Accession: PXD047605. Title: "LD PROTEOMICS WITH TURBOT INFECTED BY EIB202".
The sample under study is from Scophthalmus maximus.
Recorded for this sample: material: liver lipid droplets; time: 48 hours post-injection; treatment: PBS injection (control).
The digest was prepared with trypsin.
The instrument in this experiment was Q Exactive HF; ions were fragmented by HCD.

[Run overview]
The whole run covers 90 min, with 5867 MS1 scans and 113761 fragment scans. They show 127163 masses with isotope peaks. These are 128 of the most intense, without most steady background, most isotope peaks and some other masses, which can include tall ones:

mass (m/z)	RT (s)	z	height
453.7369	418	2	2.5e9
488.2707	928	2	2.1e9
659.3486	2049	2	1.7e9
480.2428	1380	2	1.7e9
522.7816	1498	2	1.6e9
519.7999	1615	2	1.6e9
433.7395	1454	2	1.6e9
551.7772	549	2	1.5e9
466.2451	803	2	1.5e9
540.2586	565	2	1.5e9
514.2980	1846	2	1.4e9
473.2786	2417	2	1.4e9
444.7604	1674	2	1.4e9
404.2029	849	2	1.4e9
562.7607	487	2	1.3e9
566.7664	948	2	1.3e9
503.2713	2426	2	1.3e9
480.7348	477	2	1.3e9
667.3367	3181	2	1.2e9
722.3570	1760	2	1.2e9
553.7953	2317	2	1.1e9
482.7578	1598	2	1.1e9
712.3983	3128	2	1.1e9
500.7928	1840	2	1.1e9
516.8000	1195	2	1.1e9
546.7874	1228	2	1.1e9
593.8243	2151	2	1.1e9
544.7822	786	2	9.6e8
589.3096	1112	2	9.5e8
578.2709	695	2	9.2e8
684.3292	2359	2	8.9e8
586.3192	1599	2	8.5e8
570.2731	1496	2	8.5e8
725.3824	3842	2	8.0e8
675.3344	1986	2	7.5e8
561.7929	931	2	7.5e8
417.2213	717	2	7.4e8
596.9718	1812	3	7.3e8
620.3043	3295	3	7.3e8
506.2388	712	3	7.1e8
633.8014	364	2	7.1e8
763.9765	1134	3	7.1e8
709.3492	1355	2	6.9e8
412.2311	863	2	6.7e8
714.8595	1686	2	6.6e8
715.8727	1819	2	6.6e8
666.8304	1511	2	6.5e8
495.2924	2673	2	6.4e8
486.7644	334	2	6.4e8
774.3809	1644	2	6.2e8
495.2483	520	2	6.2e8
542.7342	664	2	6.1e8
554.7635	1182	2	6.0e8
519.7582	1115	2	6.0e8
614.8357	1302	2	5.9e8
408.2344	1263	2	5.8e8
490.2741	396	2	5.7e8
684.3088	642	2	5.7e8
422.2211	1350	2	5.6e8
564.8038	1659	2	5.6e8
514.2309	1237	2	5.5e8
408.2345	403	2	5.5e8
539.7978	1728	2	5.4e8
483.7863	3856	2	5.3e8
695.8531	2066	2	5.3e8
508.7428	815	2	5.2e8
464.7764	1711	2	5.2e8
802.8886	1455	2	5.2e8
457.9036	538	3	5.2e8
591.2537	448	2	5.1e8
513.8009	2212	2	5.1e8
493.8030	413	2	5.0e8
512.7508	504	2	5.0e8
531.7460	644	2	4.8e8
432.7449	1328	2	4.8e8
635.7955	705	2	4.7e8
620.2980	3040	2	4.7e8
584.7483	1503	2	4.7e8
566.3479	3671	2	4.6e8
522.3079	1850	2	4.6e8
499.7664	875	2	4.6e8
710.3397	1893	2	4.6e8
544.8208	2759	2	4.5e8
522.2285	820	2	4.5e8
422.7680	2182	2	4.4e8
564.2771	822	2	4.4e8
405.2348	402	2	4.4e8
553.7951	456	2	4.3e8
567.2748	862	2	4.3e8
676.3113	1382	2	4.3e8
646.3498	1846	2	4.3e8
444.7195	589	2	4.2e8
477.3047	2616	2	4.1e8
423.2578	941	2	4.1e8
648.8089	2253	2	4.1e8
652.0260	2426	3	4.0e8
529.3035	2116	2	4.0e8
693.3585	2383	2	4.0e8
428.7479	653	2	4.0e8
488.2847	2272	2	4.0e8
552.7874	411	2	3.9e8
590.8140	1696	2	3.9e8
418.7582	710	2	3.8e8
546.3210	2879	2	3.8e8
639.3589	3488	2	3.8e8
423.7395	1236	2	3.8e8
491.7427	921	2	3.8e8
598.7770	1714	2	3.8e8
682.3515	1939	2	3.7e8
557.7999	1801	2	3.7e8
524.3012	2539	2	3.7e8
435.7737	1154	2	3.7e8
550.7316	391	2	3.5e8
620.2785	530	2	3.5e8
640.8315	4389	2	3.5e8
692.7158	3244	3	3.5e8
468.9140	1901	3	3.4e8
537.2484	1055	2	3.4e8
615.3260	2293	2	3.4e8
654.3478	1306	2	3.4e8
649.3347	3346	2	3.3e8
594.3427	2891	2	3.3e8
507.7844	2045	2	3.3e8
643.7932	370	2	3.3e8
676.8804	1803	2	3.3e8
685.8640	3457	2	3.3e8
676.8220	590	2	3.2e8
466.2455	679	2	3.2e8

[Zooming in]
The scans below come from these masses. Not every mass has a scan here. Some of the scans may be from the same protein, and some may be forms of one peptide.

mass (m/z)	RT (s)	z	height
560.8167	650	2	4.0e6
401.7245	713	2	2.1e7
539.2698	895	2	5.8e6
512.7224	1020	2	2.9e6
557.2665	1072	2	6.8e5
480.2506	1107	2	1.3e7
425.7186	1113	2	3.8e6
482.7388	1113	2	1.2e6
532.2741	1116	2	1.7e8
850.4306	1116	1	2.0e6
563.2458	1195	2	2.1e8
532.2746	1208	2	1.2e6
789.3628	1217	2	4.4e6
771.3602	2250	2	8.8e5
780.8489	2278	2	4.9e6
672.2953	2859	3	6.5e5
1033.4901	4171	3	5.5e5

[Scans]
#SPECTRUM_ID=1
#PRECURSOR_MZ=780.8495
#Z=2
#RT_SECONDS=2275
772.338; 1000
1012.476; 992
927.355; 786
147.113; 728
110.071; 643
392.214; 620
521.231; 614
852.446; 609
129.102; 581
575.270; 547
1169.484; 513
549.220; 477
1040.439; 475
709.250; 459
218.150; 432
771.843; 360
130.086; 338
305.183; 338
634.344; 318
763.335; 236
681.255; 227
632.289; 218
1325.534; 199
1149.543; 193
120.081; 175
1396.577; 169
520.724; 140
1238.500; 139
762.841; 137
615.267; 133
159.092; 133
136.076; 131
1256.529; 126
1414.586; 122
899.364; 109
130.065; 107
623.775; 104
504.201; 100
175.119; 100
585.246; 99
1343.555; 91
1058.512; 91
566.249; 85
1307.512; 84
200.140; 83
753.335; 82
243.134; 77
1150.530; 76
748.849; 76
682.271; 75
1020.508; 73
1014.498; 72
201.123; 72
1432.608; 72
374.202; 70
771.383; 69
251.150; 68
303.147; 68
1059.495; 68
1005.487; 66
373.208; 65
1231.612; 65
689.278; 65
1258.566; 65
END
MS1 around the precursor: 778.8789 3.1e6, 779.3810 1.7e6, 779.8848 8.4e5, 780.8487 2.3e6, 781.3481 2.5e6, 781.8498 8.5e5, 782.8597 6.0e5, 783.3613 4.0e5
Ion assignments:
147.113: y1
218.150: y2
305.183: y3
392.214: y4
634.344: y6
852.446: y8
1012.476: y9
1149.543: y10
575.270: y10^2
632.289: y11^2
549.220: b4
709.250: b5
927.355: b7
1040.439: b8
520.724: b8^2
1169.484: b9
585.246: b9^2
1343.555: b11
1414.586: b12
129.102: y1-H2O
130.086: y1-NH3
200.140: y2-H2O
201.123: y2-NH3
374.202: y4-H2O
623.775: y11-NH3^2
1238.500: b10-H2O
1325.534: b11-H2O
1396.577: b12-H2O
681.255: a5
899.364: a7
771.843: p-H2O^2
772.338: p-NH3^2
243.134: int LE
110.071: Imm-H
120.081: Imm-F
159.092: Imm-W
Candidate sequences:
1. (pyro)-QWNHC(cam)AFLESSAK	very high, 99%
Protein: a variant or close relative of Ras-related protein Rap-1b (SMAX5B_018714, A0A2U9B342)

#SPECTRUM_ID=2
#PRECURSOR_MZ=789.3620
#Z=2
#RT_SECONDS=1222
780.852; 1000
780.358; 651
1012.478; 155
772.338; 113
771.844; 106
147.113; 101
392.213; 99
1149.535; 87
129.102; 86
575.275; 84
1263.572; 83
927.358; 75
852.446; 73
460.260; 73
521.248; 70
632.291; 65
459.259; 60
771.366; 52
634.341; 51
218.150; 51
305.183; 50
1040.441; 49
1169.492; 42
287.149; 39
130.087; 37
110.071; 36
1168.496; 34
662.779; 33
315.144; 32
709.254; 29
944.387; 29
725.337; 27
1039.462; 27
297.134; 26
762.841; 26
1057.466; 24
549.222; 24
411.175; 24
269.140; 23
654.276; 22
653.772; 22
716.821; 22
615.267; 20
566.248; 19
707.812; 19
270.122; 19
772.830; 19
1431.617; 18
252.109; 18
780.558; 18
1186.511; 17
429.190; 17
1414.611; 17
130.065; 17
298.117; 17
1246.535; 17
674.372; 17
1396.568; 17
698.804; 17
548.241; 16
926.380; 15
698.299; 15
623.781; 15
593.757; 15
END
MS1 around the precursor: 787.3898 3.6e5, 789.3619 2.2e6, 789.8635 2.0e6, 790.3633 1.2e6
Compared with scan 1, the neutral mass is about 17.02 Da heavier. Shared peaks include scan 1's y3, y4, y6, y8, y9, y10, y10^2 and y11^2. Shifted by that mass, divided by the ion's charge: scan 1's b4 to 566.248, b7 to 944.387, b8 to 1057.466, b9 to 1186.511, b9^2 to 593.757.
Ion assignments:
147.113: y1
218.150: y2
305.183: y3
392.213: y4
521.248: y5
634.341: y6
852.446: y8
1012.478: y9
1149.535: y10
575.275: y10^2
1263.572: y11
632.291: y11^2
725.337: y12^2
315.144: b2
429.190: b3
566.248: b4
944.387: b7
1057.466: b8
1186.511: b9
593.757: b9^2
1431.617: b12
129.102: y1-H2O
130.087: y1-NH3
1246.535: y11-NH3
623.781: y11-NH3^2
716.821: y12-NH3^2
297.134: b2-H2O
298.117: b2-NH3
411.175: b3-H2O
548.241: b4-H2O
549.222: b4-NH3
709.254: b5-NH3
926.380: b7-H2O
927.358: b7-NH3
1039.462: b8-H2O
1040.441: b8-NH3
1168.496: b9-H2O
1169.492: b9-NH3
287.149: a2
780.358: p-H2O^2
780.852: p-NH3^2
252.109: int NH
110.071: Imm-H
Candidate sequences:
1. QWNHC(cam)AFLESSAK	very high, 99%
Protein: a variant or close relative of Ras-related protein Rap-1b (SMAX5B_018714, A0A2U9B342)

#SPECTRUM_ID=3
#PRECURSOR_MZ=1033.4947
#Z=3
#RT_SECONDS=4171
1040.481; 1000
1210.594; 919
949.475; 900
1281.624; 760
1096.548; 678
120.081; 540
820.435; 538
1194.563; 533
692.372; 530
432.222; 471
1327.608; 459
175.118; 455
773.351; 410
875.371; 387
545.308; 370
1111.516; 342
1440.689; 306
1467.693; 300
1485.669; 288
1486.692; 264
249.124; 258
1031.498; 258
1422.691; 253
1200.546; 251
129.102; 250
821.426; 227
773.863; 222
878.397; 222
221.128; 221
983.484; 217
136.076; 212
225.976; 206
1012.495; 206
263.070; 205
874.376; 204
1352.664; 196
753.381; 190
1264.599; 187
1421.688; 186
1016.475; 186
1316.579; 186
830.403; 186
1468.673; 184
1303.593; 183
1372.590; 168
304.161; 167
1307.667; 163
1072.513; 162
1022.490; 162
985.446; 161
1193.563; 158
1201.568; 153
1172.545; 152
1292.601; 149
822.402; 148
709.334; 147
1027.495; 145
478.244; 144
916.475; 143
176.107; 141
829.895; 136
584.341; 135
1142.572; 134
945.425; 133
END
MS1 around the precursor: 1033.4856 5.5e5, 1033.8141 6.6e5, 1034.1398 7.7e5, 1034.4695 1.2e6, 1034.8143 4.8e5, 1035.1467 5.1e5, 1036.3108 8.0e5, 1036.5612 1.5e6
Ion assignments:
175.118: y1
478.244: y4
753.381: y6
1040.481: y9
1111.516: y10
1327.608: y12
1440.689: y13
1200.546: y21^2
1485.669: y26^2
584.341: b5
1012.495: b9
1172.545: b10
1303.593: b11
773.351: b13^2
829.895: b14^2
1022.490: y9-H2O
1194.563: y11-H2O
1422.691: y13-H2O
120.081: b2-H2O^2
1027.495: p-H2O^3
830.403: b14^2 13C
Candidate sequences:
1. KQVEVDGQQC(cam)MLEILDTAGTEQFTAMR	very high, 99%
Protein: Ras-related protein Rap-1b (SMAX5B_018714, A0A2U9B342)
Probable second peptide in the scan: FTLDC(cam)THPVEDGIM(ox)DAANFEQFLQER [z=3] - b2 249.124, y2 304.161, y3 432.222, y5 692.372, y6 820.435, b7 875.371, y7 949.475, y8 1096.548, y10 1281.624, y11 1352.664, b12 1372.590, y12 1467.693

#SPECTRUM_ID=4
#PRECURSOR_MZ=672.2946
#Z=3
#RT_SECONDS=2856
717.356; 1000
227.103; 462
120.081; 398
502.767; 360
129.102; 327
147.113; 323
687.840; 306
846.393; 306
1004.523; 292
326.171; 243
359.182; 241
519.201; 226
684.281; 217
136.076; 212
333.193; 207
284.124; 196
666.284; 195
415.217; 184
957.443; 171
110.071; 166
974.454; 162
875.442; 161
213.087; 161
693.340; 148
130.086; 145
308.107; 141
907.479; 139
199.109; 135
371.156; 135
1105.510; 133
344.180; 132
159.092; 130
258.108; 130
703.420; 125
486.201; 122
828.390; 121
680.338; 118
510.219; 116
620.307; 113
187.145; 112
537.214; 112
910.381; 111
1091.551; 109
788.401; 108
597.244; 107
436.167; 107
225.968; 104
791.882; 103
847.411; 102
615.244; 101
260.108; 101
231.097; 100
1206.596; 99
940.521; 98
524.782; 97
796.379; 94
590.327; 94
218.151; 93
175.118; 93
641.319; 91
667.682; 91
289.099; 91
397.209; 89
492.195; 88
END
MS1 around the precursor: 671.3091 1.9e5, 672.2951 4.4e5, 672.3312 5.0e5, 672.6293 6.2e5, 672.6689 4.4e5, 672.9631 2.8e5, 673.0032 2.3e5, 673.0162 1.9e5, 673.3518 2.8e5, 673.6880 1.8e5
Ion assignments:
147.113: y1
333.193: y2
620.307: y5
717.356: y6
359.182: y6^2
846.393: y7
974.454: y8
1105.510: y9
308.107: b2
436.167: b3
537.214: b4
684.281: b5
910.381: b7
129.102: y1-H2O
130.086: y1-NH3
828.390: y7-H2O
519.201: b4-H2O
666.284: p-H2O^3
199.109: int PE-CO
227.103: int PE
258.108: int QE
260.108: int MQ
289.099: int C(cam)Q
486.201: int PEMQ
615.244: int PEMQE
120.081: Imm-F
159.092: Imm-W
Candidate sequences:
1. FC(cam)QTFPEMQEPSAEWK	very high, 99%
Protein: Cytochrome c oxidase subunit 4 (F2P81_011931, A0A6A4SVC8)

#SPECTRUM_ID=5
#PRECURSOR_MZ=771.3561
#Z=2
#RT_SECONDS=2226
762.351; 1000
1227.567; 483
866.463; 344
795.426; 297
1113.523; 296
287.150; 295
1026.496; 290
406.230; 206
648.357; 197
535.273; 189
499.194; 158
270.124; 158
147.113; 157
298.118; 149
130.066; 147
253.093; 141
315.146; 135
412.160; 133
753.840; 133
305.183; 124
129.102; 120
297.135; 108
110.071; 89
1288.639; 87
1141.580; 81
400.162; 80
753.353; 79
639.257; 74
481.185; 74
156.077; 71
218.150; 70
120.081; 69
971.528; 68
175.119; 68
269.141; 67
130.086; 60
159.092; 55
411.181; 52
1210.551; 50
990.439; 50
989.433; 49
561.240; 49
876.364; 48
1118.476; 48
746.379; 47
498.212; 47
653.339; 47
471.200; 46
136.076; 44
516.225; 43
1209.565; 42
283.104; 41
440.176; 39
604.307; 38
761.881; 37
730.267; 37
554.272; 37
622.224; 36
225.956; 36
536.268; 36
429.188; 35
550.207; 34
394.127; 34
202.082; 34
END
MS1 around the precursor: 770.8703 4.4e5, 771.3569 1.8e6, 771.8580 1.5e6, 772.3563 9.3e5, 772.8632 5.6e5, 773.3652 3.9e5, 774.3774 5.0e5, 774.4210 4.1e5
Ion assignments:
147.113: y1
218.150: y2
305.183: y3
406.230: y4
535.273: y5
648.357: y6
795.426: y7
866.463: y8
1026.496: y9
1113.523: y10
1227.567: y11
315.146: b2
429.188: b3
516.225: b4
129.102: y1-H2O
130.086: y1-NH3
1209.565: y11-H2O
1210.551: y11-NH3
297.135: b2-H2O
298.118: b2-NH3
411.181: b3-H2O
412.160: b3-NH3
498.212: b4-H2O
499.194: b4-NH3
730.267: b6-NH3
989.433: b8-H2O
1118.476: b9-H2O
287.150: a2
762.351: p-H2O^2
202.082: int NS
120.081: Imm-F
159.092: Imm-W
990.439: b8-H2O 13C
Candidate sequences:
1. QWNSC(cam)AFLETSAK	very high, 99%
Protein: Ras-related protein Rap-1b (SMAX5B_018714, A0A2U9B342)

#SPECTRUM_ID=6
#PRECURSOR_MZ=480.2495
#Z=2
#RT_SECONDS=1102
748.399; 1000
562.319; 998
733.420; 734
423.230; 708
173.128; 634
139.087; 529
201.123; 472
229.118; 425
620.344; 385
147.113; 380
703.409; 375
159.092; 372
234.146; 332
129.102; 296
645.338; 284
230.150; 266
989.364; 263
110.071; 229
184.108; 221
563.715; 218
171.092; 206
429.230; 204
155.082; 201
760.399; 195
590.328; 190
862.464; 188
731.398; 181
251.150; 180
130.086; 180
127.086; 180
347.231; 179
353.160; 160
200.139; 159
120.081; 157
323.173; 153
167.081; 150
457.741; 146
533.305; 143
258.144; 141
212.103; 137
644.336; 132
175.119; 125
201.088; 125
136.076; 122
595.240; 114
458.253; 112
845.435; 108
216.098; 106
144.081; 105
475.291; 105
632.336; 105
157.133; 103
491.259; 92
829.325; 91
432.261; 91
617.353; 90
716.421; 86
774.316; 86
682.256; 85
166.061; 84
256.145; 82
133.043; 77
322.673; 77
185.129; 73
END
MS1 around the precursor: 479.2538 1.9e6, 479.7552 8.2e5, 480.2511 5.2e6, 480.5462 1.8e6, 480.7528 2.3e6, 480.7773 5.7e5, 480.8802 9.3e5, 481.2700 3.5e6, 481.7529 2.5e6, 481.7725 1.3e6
Ion assignments:
147.113: y1
234.146: y2
347.231: y3
475.291: y4
562.319: y5
748.399: y6
423.230: y7^2
212.103: b2
129.102: y1-H2O
130.086: y1-NH3
184.108: a2
159.092: Imm-W
Candidate sequences:
1. (cam)-GPWSQLSK	high, 85%
Protein: Cytochrome c oxidase subunit 4 (F2P81_011931, A0A6A4SVC8)

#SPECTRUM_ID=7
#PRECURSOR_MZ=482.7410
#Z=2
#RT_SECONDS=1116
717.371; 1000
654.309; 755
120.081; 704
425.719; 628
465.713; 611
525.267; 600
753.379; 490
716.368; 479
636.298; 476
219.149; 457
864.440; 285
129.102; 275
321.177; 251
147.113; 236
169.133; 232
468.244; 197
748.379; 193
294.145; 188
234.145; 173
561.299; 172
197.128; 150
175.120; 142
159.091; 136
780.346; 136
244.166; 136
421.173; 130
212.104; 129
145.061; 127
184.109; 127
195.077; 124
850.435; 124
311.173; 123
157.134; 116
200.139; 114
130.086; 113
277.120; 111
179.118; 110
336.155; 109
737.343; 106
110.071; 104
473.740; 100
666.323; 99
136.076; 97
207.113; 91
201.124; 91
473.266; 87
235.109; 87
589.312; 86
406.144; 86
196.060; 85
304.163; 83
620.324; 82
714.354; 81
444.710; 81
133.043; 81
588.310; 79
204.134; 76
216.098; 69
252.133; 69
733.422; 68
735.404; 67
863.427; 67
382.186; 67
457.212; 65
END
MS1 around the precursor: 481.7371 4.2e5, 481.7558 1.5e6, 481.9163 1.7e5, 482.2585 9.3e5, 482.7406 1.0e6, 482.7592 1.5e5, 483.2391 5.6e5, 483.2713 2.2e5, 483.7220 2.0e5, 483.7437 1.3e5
Ion assignments:
147.113: y1
234.145: y2
321.177: y3
468.244: y4
525.267: y5
654.309: y6
753.379: y7
850.435: y8
425.719: y8^2
212.104: b2
311.173: b3
129.102: y1-H2O
130.086: y1-NH3
636.298: y6-H2O
195.077: b2-NH3
294.145: b3-NH3
184.109: a2
473.740: p-H2O^2
169.133: int PV-CO
197.128: int PV
207.113: int FS-CO
235.109: int FS
421.173: int EGFS
120.081: Imm-F
Candidate sequences:
1. NPVEGFSSK	very high, 99%
Protein: Cytochrome c oxidase subunit 4 (F2P81_011931, A0A6A4SVC8)

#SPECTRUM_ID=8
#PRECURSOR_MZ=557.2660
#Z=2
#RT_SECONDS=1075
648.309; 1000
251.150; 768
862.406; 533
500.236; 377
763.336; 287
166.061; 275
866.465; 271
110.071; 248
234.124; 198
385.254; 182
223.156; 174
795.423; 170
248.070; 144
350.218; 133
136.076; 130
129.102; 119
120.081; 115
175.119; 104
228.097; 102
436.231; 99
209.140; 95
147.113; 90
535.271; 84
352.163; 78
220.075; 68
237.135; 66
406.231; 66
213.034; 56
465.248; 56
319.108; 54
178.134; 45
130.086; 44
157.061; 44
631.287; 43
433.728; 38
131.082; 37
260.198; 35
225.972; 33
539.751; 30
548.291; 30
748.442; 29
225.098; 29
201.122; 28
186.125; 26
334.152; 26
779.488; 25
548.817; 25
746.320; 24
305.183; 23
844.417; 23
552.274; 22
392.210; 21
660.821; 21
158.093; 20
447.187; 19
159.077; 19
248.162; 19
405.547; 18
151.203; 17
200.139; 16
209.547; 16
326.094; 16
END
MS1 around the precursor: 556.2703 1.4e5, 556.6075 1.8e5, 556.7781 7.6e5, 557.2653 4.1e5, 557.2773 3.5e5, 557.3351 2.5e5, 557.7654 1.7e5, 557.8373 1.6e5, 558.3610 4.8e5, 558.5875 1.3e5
Relative to scan 5, the neutral mass is about 428.18 Da lighter. Shared peaks include scan 5's y1, y3, y4, y5, y7 and y8.
Ion assignments:
147.113: y1
305.183: y3
406.231: y4
535.271: y5
795.423: y7
866.465: y8
248.070: b2
319.108: b3
129.102: y1-H2O
130.086: y1-NH3
200.139: y2-H2O
201.122: y2-NH3
220.075: a2
120.081: Imm-F
Candidate sequences:
1. SC(cam)AFLETSAK	very high, 99%
Protein: Ras-related protein Rap-1b (SMAX5B_018714, A0A2U9B342)

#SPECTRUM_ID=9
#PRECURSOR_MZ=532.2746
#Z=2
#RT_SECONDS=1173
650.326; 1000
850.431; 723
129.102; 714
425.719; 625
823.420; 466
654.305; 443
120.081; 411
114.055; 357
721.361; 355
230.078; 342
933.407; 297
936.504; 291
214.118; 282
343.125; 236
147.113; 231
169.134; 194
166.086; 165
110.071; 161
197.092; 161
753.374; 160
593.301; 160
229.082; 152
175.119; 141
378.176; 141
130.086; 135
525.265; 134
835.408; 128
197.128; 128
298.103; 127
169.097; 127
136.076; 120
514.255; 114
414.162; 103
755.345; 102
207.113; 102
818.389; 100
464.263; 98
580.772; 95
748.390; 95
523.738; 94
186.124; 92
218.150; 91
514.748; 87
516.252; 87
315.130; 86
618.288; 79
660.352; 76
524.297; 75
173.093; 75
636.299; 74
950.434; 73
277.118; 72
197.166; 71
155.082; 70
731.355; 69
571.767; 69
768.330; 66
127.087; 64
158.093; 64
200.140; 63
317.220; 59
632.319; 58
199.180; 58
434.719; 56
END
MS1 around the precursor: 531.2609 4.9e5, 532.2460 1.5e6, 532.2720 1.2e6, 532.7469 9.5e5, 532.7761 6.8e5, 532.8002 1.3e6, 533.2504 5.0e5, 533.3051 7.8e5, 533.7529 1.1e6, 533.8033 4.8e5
Against scan 7, this peptide measures about 99.07 Da heavier. Recurring here: scan 7's y1, y5, y6, y7, y8 and y8^2.
Ion assignments:
147.113: y1
525.265: y5
654.305: y6
753.374: y7
850.431: y8
425.719: y8^2
214.118: b2
129.102: y1-H2O
130.086: y1-NH3
636.299: y6-H2O
197.092: b2-NH3
186.124: a2
120.081: Imm-F
Candidate sequences:
1. VNPVEGFSSK	very high, 99%
Protein: Cytochrome c oxidase subunit 4 (F2P81_011931, A0A6A4SVC8)
Probable second peptide in the scan: KLYDIDVAK [z=2] - y2 218.150, y3 317.220, y6 660.352, b6 748.390, y7 823.420, y8 936.504

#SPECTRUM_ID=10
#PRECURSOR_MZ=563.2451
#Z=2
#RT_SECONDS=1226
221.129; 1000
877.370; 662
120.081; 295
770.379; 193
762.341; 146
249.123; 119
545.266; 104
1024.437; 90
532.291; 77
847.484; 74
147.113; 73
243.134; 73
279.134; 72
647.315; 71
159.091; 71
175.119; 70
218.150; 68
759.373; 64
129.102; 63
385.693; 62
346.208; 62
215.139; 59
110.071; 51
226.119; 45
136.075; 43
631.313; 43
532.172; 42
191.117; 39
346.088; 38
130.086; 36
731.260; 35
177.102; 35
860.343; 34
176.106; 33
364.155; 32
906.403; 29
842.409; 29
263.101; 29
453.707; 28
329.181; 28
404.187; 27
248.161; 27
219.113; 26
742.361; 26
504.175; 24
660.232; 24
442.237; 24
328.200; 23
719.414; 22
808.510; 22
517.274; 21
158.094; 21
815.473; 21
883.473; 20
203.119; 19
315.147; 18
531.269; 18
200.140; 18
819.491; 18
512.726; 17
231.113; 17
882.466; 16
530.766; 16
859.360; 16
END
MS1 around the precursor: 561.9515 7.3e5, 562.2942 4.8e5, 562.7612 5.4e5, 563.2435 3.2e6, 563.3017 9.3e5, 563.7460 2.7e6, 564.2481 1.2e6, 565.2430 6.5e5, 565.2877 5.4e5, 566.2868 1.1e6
Ion assignments:
147.113: y1
218.150: y2
346.208: y3
532.291: y4
647.315: y5
762.341: y6
877.370: y7
1024.437: y8
512.726: y8^2
249.123: b2
129.102: y1-H2O
130.086: y1-NH3
200.140: y2-H2O
328.200: y3-H2O
329.181: y3-NH3
859.360: y7-H2O
860.343: y7-NH3
231.113: b2-H2O
221.129: a2
263.101: int FD
315.147: int WQ
346.088: int DDD
532.172: int DDDW
120.081: Imm-F
159.091: Imm-W
Candidate sequences:
1. TFDDDWQAK	very high, 99%
Protein: Cytochrome c oxidase subunit 4 (F2P81_011931, A0A6A4SVC8)
Probable second peptide in the scan: FAM(ox)QNLNDR [z=2] - y1 175.119, b2 219.113, y3 404.187, y4 517.274, y5 631.313, y6 759.373

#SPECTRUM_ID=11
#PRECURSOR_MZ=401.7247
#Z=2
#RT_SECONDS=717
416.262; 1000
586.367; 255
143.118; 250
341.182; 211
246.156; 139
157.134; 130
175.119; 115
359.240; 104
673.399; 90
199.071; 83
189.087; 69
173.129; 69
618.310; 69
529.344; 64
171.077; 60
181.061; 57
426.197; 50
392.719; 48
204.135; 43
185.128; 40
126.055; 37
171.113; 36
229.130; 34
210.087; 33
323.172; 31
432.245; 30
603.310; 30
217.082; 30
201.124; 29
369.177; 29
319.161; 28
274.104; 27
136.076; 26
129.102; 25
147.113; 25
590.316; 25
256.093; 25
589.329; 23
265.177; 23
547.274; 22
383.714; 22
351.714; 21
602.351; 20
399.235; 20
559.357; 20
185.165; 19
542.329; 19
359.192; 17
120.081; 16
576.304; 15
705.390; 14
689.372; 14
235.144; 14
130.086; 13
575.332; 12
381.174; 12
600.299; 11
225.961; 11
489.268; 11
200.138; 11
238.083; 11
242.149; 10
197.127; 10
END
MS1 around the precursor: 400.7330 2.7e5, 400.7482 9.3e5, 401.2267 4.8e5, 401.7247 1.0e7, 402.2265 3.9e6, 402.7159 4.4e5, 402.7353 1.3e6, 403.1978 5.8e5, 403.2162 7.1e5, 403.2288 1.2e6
Ion assignments:
175.119: y1
246.156: y2
359.240: y3
416.262: y4
529.344: y5
265.177: y5^2
586.367: y6
673.399: y7
217.082: b2
274.104: b3
229.130: y2-NH3
399.235: y4-NH3
199.071: b2-H2O
256.093: b3-H2O
369.177: b4-H2O
426.197: b5-H2O
189.087: a2
392.719: p-H2O^2
143.118: int GI-CO
157.134: int LA-CO
171.113: int GI
185.128: int LA
242.149: int GLA
Candidate sequences:
1. ESGIGLAR	very high, 99%
Protein: Ras-related protein Rap-1b (SMAX5B_018714, A0A2U9B342)

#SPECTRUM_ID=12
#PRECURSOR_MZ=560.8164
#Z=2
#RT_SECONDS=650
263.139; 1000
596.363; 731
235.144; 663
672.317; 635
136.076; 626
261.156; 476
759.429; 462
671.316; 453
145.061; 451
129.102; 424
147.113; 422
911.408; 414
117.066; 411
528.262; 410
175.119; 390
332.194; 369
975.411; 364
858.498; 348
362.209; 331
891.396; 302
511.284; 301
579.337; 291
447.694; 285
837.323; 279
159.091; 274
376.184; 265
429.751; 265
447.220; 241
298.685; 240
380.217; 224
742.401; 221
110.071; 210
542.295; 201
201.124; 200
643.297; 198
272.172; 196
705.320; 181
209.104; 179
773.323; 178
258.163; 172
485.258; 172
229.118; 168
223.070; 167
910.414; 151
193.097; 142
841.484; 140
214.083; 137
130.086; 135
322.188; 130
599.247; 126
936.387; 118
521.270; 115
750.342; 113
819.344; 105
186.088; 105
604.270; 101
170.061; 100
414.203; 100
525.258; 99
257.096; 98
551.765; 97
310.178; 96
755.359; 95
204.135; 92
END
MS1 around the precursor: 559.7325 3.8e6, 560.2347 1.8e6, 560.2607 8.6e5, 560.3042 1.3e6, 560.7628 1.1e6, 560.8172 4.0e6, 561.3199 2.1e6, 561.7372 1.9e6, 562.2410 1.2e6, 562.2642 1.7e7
Ion assignments:
175.119: y1
272.172: y2
596.363: y5
298.685: y5^2
759.429: y6
380.217: y6^2
858.498: y7
429.751: y7^2
511.284: y8^2
263.139: b2
362.209: b3
579.337: y5-NH3
742.401: y6-NH3
235.144: a2
136.076: Imm-Y
Candidate sequences:
1. VYVYPARPR	high, 90%
Protein: Cytochrome c oxidase subunit 4 (F2P81_011931, A0A6A4SVC8)

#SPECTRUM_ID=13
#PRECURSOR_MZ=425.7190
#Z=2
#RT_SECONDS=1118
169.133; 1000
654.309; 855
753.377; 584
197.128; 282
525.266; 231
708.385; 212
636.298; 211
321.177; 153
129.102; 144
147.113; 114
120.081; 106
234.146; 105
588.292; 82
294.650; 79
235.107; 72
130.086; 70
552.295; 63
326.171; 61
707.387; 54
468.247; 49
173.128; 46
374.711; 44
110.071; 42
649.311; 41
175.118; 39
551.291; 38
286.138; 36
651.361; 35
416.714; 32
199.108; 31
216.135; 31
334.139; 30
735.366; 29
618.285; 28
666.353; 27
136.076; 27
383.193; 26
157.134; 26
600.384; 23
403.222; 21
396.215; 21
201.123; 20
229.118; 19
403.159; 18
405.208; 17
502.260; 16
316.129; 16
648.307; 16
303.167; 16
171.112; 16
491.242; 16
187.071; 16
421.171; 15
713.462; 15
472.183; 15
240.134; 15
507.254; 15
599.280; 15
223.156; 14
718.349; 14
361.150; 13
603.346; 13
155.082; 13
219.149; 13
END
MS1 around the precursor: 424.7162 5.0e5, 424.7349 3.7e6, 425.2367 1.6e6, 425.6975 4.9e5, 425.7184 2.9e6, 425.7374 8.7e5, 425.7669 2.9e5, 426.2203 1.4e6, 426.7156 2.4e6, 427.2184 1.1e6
Compared with scan 7, the neutral mass is about 114.04 Da lighter. The two peak together, so the shorter may have broken off the longer in the ion source. Recurring here: scan 7's y1, y2, y3, y4, y5, y6 and y7. Shifted by that mass: that scan's b3 to 197.128 (b2 here).
Ion assignments:
147.113: y1
234.146: y2
321.177: y3
468.247: y4
525.266: y5
654.309: y6
753.377: y7
197.128: b2
326.171: b3
383.193: b4
129.102: y1-H2O
130.086: y1-NH3
216.135: y2-H2O
303.167: y3-H2O
507.254: y5-H2O
636.298: y6-H2O
735.366: y7-H2O
599.280: b6-H2O
169.133: a2
416.714: p-H2O^2
187.071: int EG
201.123: int VE-CO
229.118: int VE
235.107: int FS
286.138: int VEG
316.129: int EGF-H2O
334.139: int EGF
421.171: int EGFS
120.081: Imm-F
Candidate sequences:
1. PVEGFSSK	very high, 99%
Protein: Cytochrome c oxidase subunit 4 (F2P81_011931, A0A6A4SVC8)

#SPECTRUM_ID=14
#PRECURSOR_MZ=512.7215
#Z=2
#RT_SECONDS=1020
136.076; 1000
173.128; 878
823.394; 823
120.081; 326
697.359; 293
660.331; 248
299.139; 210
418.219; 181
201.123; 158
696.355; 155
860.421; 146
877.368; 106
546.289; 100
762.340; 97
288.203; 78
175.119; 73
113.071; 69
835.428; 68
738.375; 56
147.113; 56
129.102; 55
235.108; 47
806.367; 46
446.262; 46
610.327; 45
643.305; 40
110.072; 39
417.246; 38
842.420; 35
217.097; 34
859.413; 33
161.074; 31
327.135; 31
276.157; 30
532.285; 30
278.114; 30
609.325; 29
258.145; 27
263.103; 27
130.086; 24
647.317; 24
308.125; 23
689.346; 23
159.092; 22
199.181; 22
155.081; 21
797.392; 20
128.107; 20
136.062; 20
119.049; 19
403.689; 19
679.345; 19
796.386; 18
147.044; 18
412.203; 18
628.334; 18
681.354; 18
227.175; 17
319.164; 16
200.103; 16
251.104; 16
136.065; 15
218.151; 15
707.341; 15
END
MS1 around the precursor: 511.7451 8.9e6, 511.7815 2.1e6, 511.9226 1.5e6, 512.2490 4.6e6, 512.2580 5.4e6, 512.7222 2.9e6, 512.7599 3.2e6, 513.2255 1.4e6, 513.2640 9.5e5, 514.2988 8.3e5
Relative to scan 10, the neutral mass is about 101.05 Da lighter. Shared peaks include that scan's y1, y2, y4, y5, y6 and y7.
Ion assignments:
147.113: y1
218.151: y2
532.285: y4
647.317: y5
762.340: y6
877.368: y7
263.103: b2
129.102: y1-H2O
130.086: y1-NH3
201.123: y2-NH3
235.108: a2
120.081: Imm-F
159.092: Imm-W
Candidate sequences:
1. FDDDWQAK	high, 90%
Protein: Cytochrome c oxidase subunit 4 (F2P81_011931, A0A6A4SVC8)

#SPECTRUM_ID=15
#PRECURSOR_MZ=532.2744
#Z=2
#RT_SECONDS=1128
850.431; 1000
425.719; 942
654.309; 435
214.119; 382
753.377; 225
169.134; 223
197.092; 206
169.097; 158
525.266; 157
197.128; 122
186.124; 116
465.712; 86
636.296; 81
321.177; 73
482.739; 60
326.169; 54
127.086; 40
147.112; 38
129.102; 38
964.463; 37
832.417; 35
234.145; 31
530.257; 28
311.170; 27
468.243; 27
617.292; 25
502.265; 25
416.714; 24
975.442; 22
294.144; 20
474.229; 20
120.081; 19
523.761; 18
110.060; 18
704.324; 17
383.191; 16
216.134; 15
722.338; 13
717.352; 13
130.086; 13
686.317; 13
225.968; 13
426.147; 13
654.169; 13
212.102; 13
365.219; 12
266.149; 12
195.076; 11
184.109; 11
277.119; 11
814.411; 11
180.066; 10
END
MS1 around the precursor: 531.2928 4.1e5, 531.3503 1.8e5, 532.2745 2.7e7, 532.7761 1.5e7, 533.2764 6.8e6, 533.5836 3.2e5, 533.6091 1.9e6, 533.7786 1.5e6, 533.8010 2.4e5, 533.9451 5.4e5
Same precursor as scan 9. Shared peaks include that scan's b2, y1, y5, y6, y7, y8 and y8^2.
Ion assignments:
147.112: y1
234.145: y2
321.177: y3
468.243: y4
525.266: y5
654.309: y6
753.377: y7
850.431: y8
425.719: y8^2
482.739: y9^2
214.119: b2
311.170: b3
129.102: y1-H2O
130.086: y1-NH3
216.134: y2-H2O
636.296: y6-H2O
832.417: y8-H2O
416.714: y8-H2O^2
474.229: y9-NH3^2
197.092: b2-NH3
294.144: b3-NH3
186.124: a2
523.761: p-NH3^2
169.134: int PV-CO
184.109: int NP-CO
197.128: int PV
212.102: int NP
326.169: int PVE
383.191: int PVEG
530.257: int PVEGF
617.292: int PVEGFS
120.081: Imm-F
Candidate sequences:
1. VNPVEGFSSK	very high, 99%
Protein: Cytochrome c oxidase subunit 4 (F2P81_011931, A0A6A4SVC8)

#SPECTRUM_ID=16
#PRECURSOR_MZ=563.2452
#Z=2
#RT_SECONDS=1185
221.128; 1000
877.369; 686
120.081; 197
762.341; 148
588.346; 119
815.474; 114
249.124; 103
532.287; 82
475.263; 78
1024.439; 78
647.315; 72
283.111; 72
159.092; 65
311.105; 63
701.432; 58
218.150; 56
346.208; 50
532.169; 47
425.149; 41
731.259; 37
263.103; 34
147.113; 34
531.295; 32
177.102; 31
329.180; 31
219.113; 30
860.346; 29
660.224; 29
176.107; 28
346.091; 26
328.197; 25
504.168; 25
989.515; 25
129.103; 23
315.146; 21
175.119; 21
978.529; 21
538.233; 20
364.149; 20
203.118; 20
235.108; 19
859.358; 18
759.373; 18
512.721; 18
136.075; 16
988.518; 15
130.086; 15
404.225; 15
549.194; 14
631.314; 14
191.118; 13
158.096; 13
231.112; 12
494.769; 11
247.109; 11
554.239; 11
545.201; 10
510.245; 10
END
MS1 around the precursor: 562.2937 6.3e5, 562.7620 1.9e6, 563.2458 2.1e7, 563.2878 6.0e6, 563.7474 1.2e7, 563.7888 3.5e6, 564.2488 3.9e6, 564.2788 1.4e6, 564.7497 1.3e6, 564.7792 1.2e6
The same precursor as scan 10. The peaks in common include scan 10's y2, y3, y4, y5, y6, y7, y8 and y8^2.
Ion assignments:
147.113: y1
218.150: y2
346.208: y3
532.287: y4
647.315: y5
762.341: y6
877.369: y7
1024.439: y8
512.721: y8^2
249.124: b2
364.149: b3
129.103: y1-H2O
130.086: y1-NH3
328.197: y3-H2O
329.180: y3-NH3
859.358: y7-H2O
860.346: y7-NH3
231.112: b2-H2O
221.128: a2
554.239: p-H2O^2
235.108: int FD-CO
263.103: int FD
315.146: int WQ
346.091: int DDD
532.169: int DDDW
545.201: int DDWQ
120.081: Imm-F
159.092: Imm-W
Candidate sequences:
1. TFDDDWQAK	very high, 99%
Protein: Cytochrome c oxidase subunit 4 (F2P81_011931, A0A6A4SVC8)
Probable second peptide in the scan: M(ox)YNIIATQR [z=2] - y1 175.119, b2 311.105, y3 404.225, b3 425.149, y4 475.263, b4 538.233, y5 588.346, y6 701.432, y7 815.474

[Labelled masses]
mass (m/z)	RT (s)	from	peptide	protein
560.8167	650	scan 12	VYVYPARPR	Cytochrome c oxidase subunit 4 (A0A6A4SVC8)
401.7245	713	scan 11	ESGIGLAR	Ras-related protein Rap-1b (A0A2U9B342)
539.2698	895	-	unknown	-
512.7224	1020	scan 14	FDDDWQAK	Cytochrome c oxidase subunit 4 (A0A6A4SVC8)
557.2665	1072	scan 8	SC(cam)AFLETSAK	Ras-related protein Rap-1b (A0A2U9B342)
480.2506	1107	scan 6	(cam)-GPWSQLSK	Cytochrome c oxidase subunit 4 (A0A6A4SVC8)
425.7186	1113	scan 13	PVEGFSSK	Cytochrome c oxidase subunit 4 (A0A6A4SVC8)
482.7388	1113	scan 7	NPVEGFSSK	Cytochrome c oxidase subunit 4 (A0A6A4SVC8)
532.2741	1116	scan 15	VNPVEGFSSK	Cytochrome c oxidase subunit 4 (A0A6A4SVC8)
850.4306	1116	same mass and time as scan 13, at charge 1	PVEGFSSK	Cytochrome c oxidase subunit 4 (A0A6A4SVC8)
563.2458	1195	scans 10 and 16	TFDDDWQAK	Cytochrome c oxidase subunit 4 (A0A6A4SVC8)
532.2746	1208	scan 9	VNPVEGFSSK	Cytochrome c oxidase subunit 4 (A0A6A4SVC8)
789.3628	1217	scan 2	QWNHC(cam)AFLESSAK	a variant or close relative of Ras-related protein Rap-1b (A0A2U9B342)
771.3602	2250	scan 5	QWNSC(cam)AFLETSAK	Ras-related protein Rap-1b (A0A2U9B342)
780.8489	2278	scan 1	(pyro)-QWNHC(cam)AFLESSAK	a variant or close relative of Ras-related protein Rap-1b (A0A2U9B342)
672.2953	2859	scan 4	FC(cam)QTFPEMQEPSAEWK	Cytochrome c oxidase subunit 4 (A0A6A4SVC8)
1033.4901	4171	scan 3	KQVEVDGQQC(cam)MLEILDTAGTEQFTAMR	Ras-related protein Rap-1b (A0A2U9B342)

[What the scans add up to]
- Scans 1, 2, 3, 5, 8 and 11: 5 peptides of Ras-related protein Rap-1b (SMAX5B_018714, A0A2U9B342) or of its close relatives.
- Scans 4, 6, 7, 9, 10, 12, 13, 14, 15 and 16: 8 peptides of Cytochrome c oxidase subunit 4 (F2P81_011931, A0A6A4SVC8). These scans cover residues 161-168, 179-194, 216-233 and 243-252 of its 261 residues.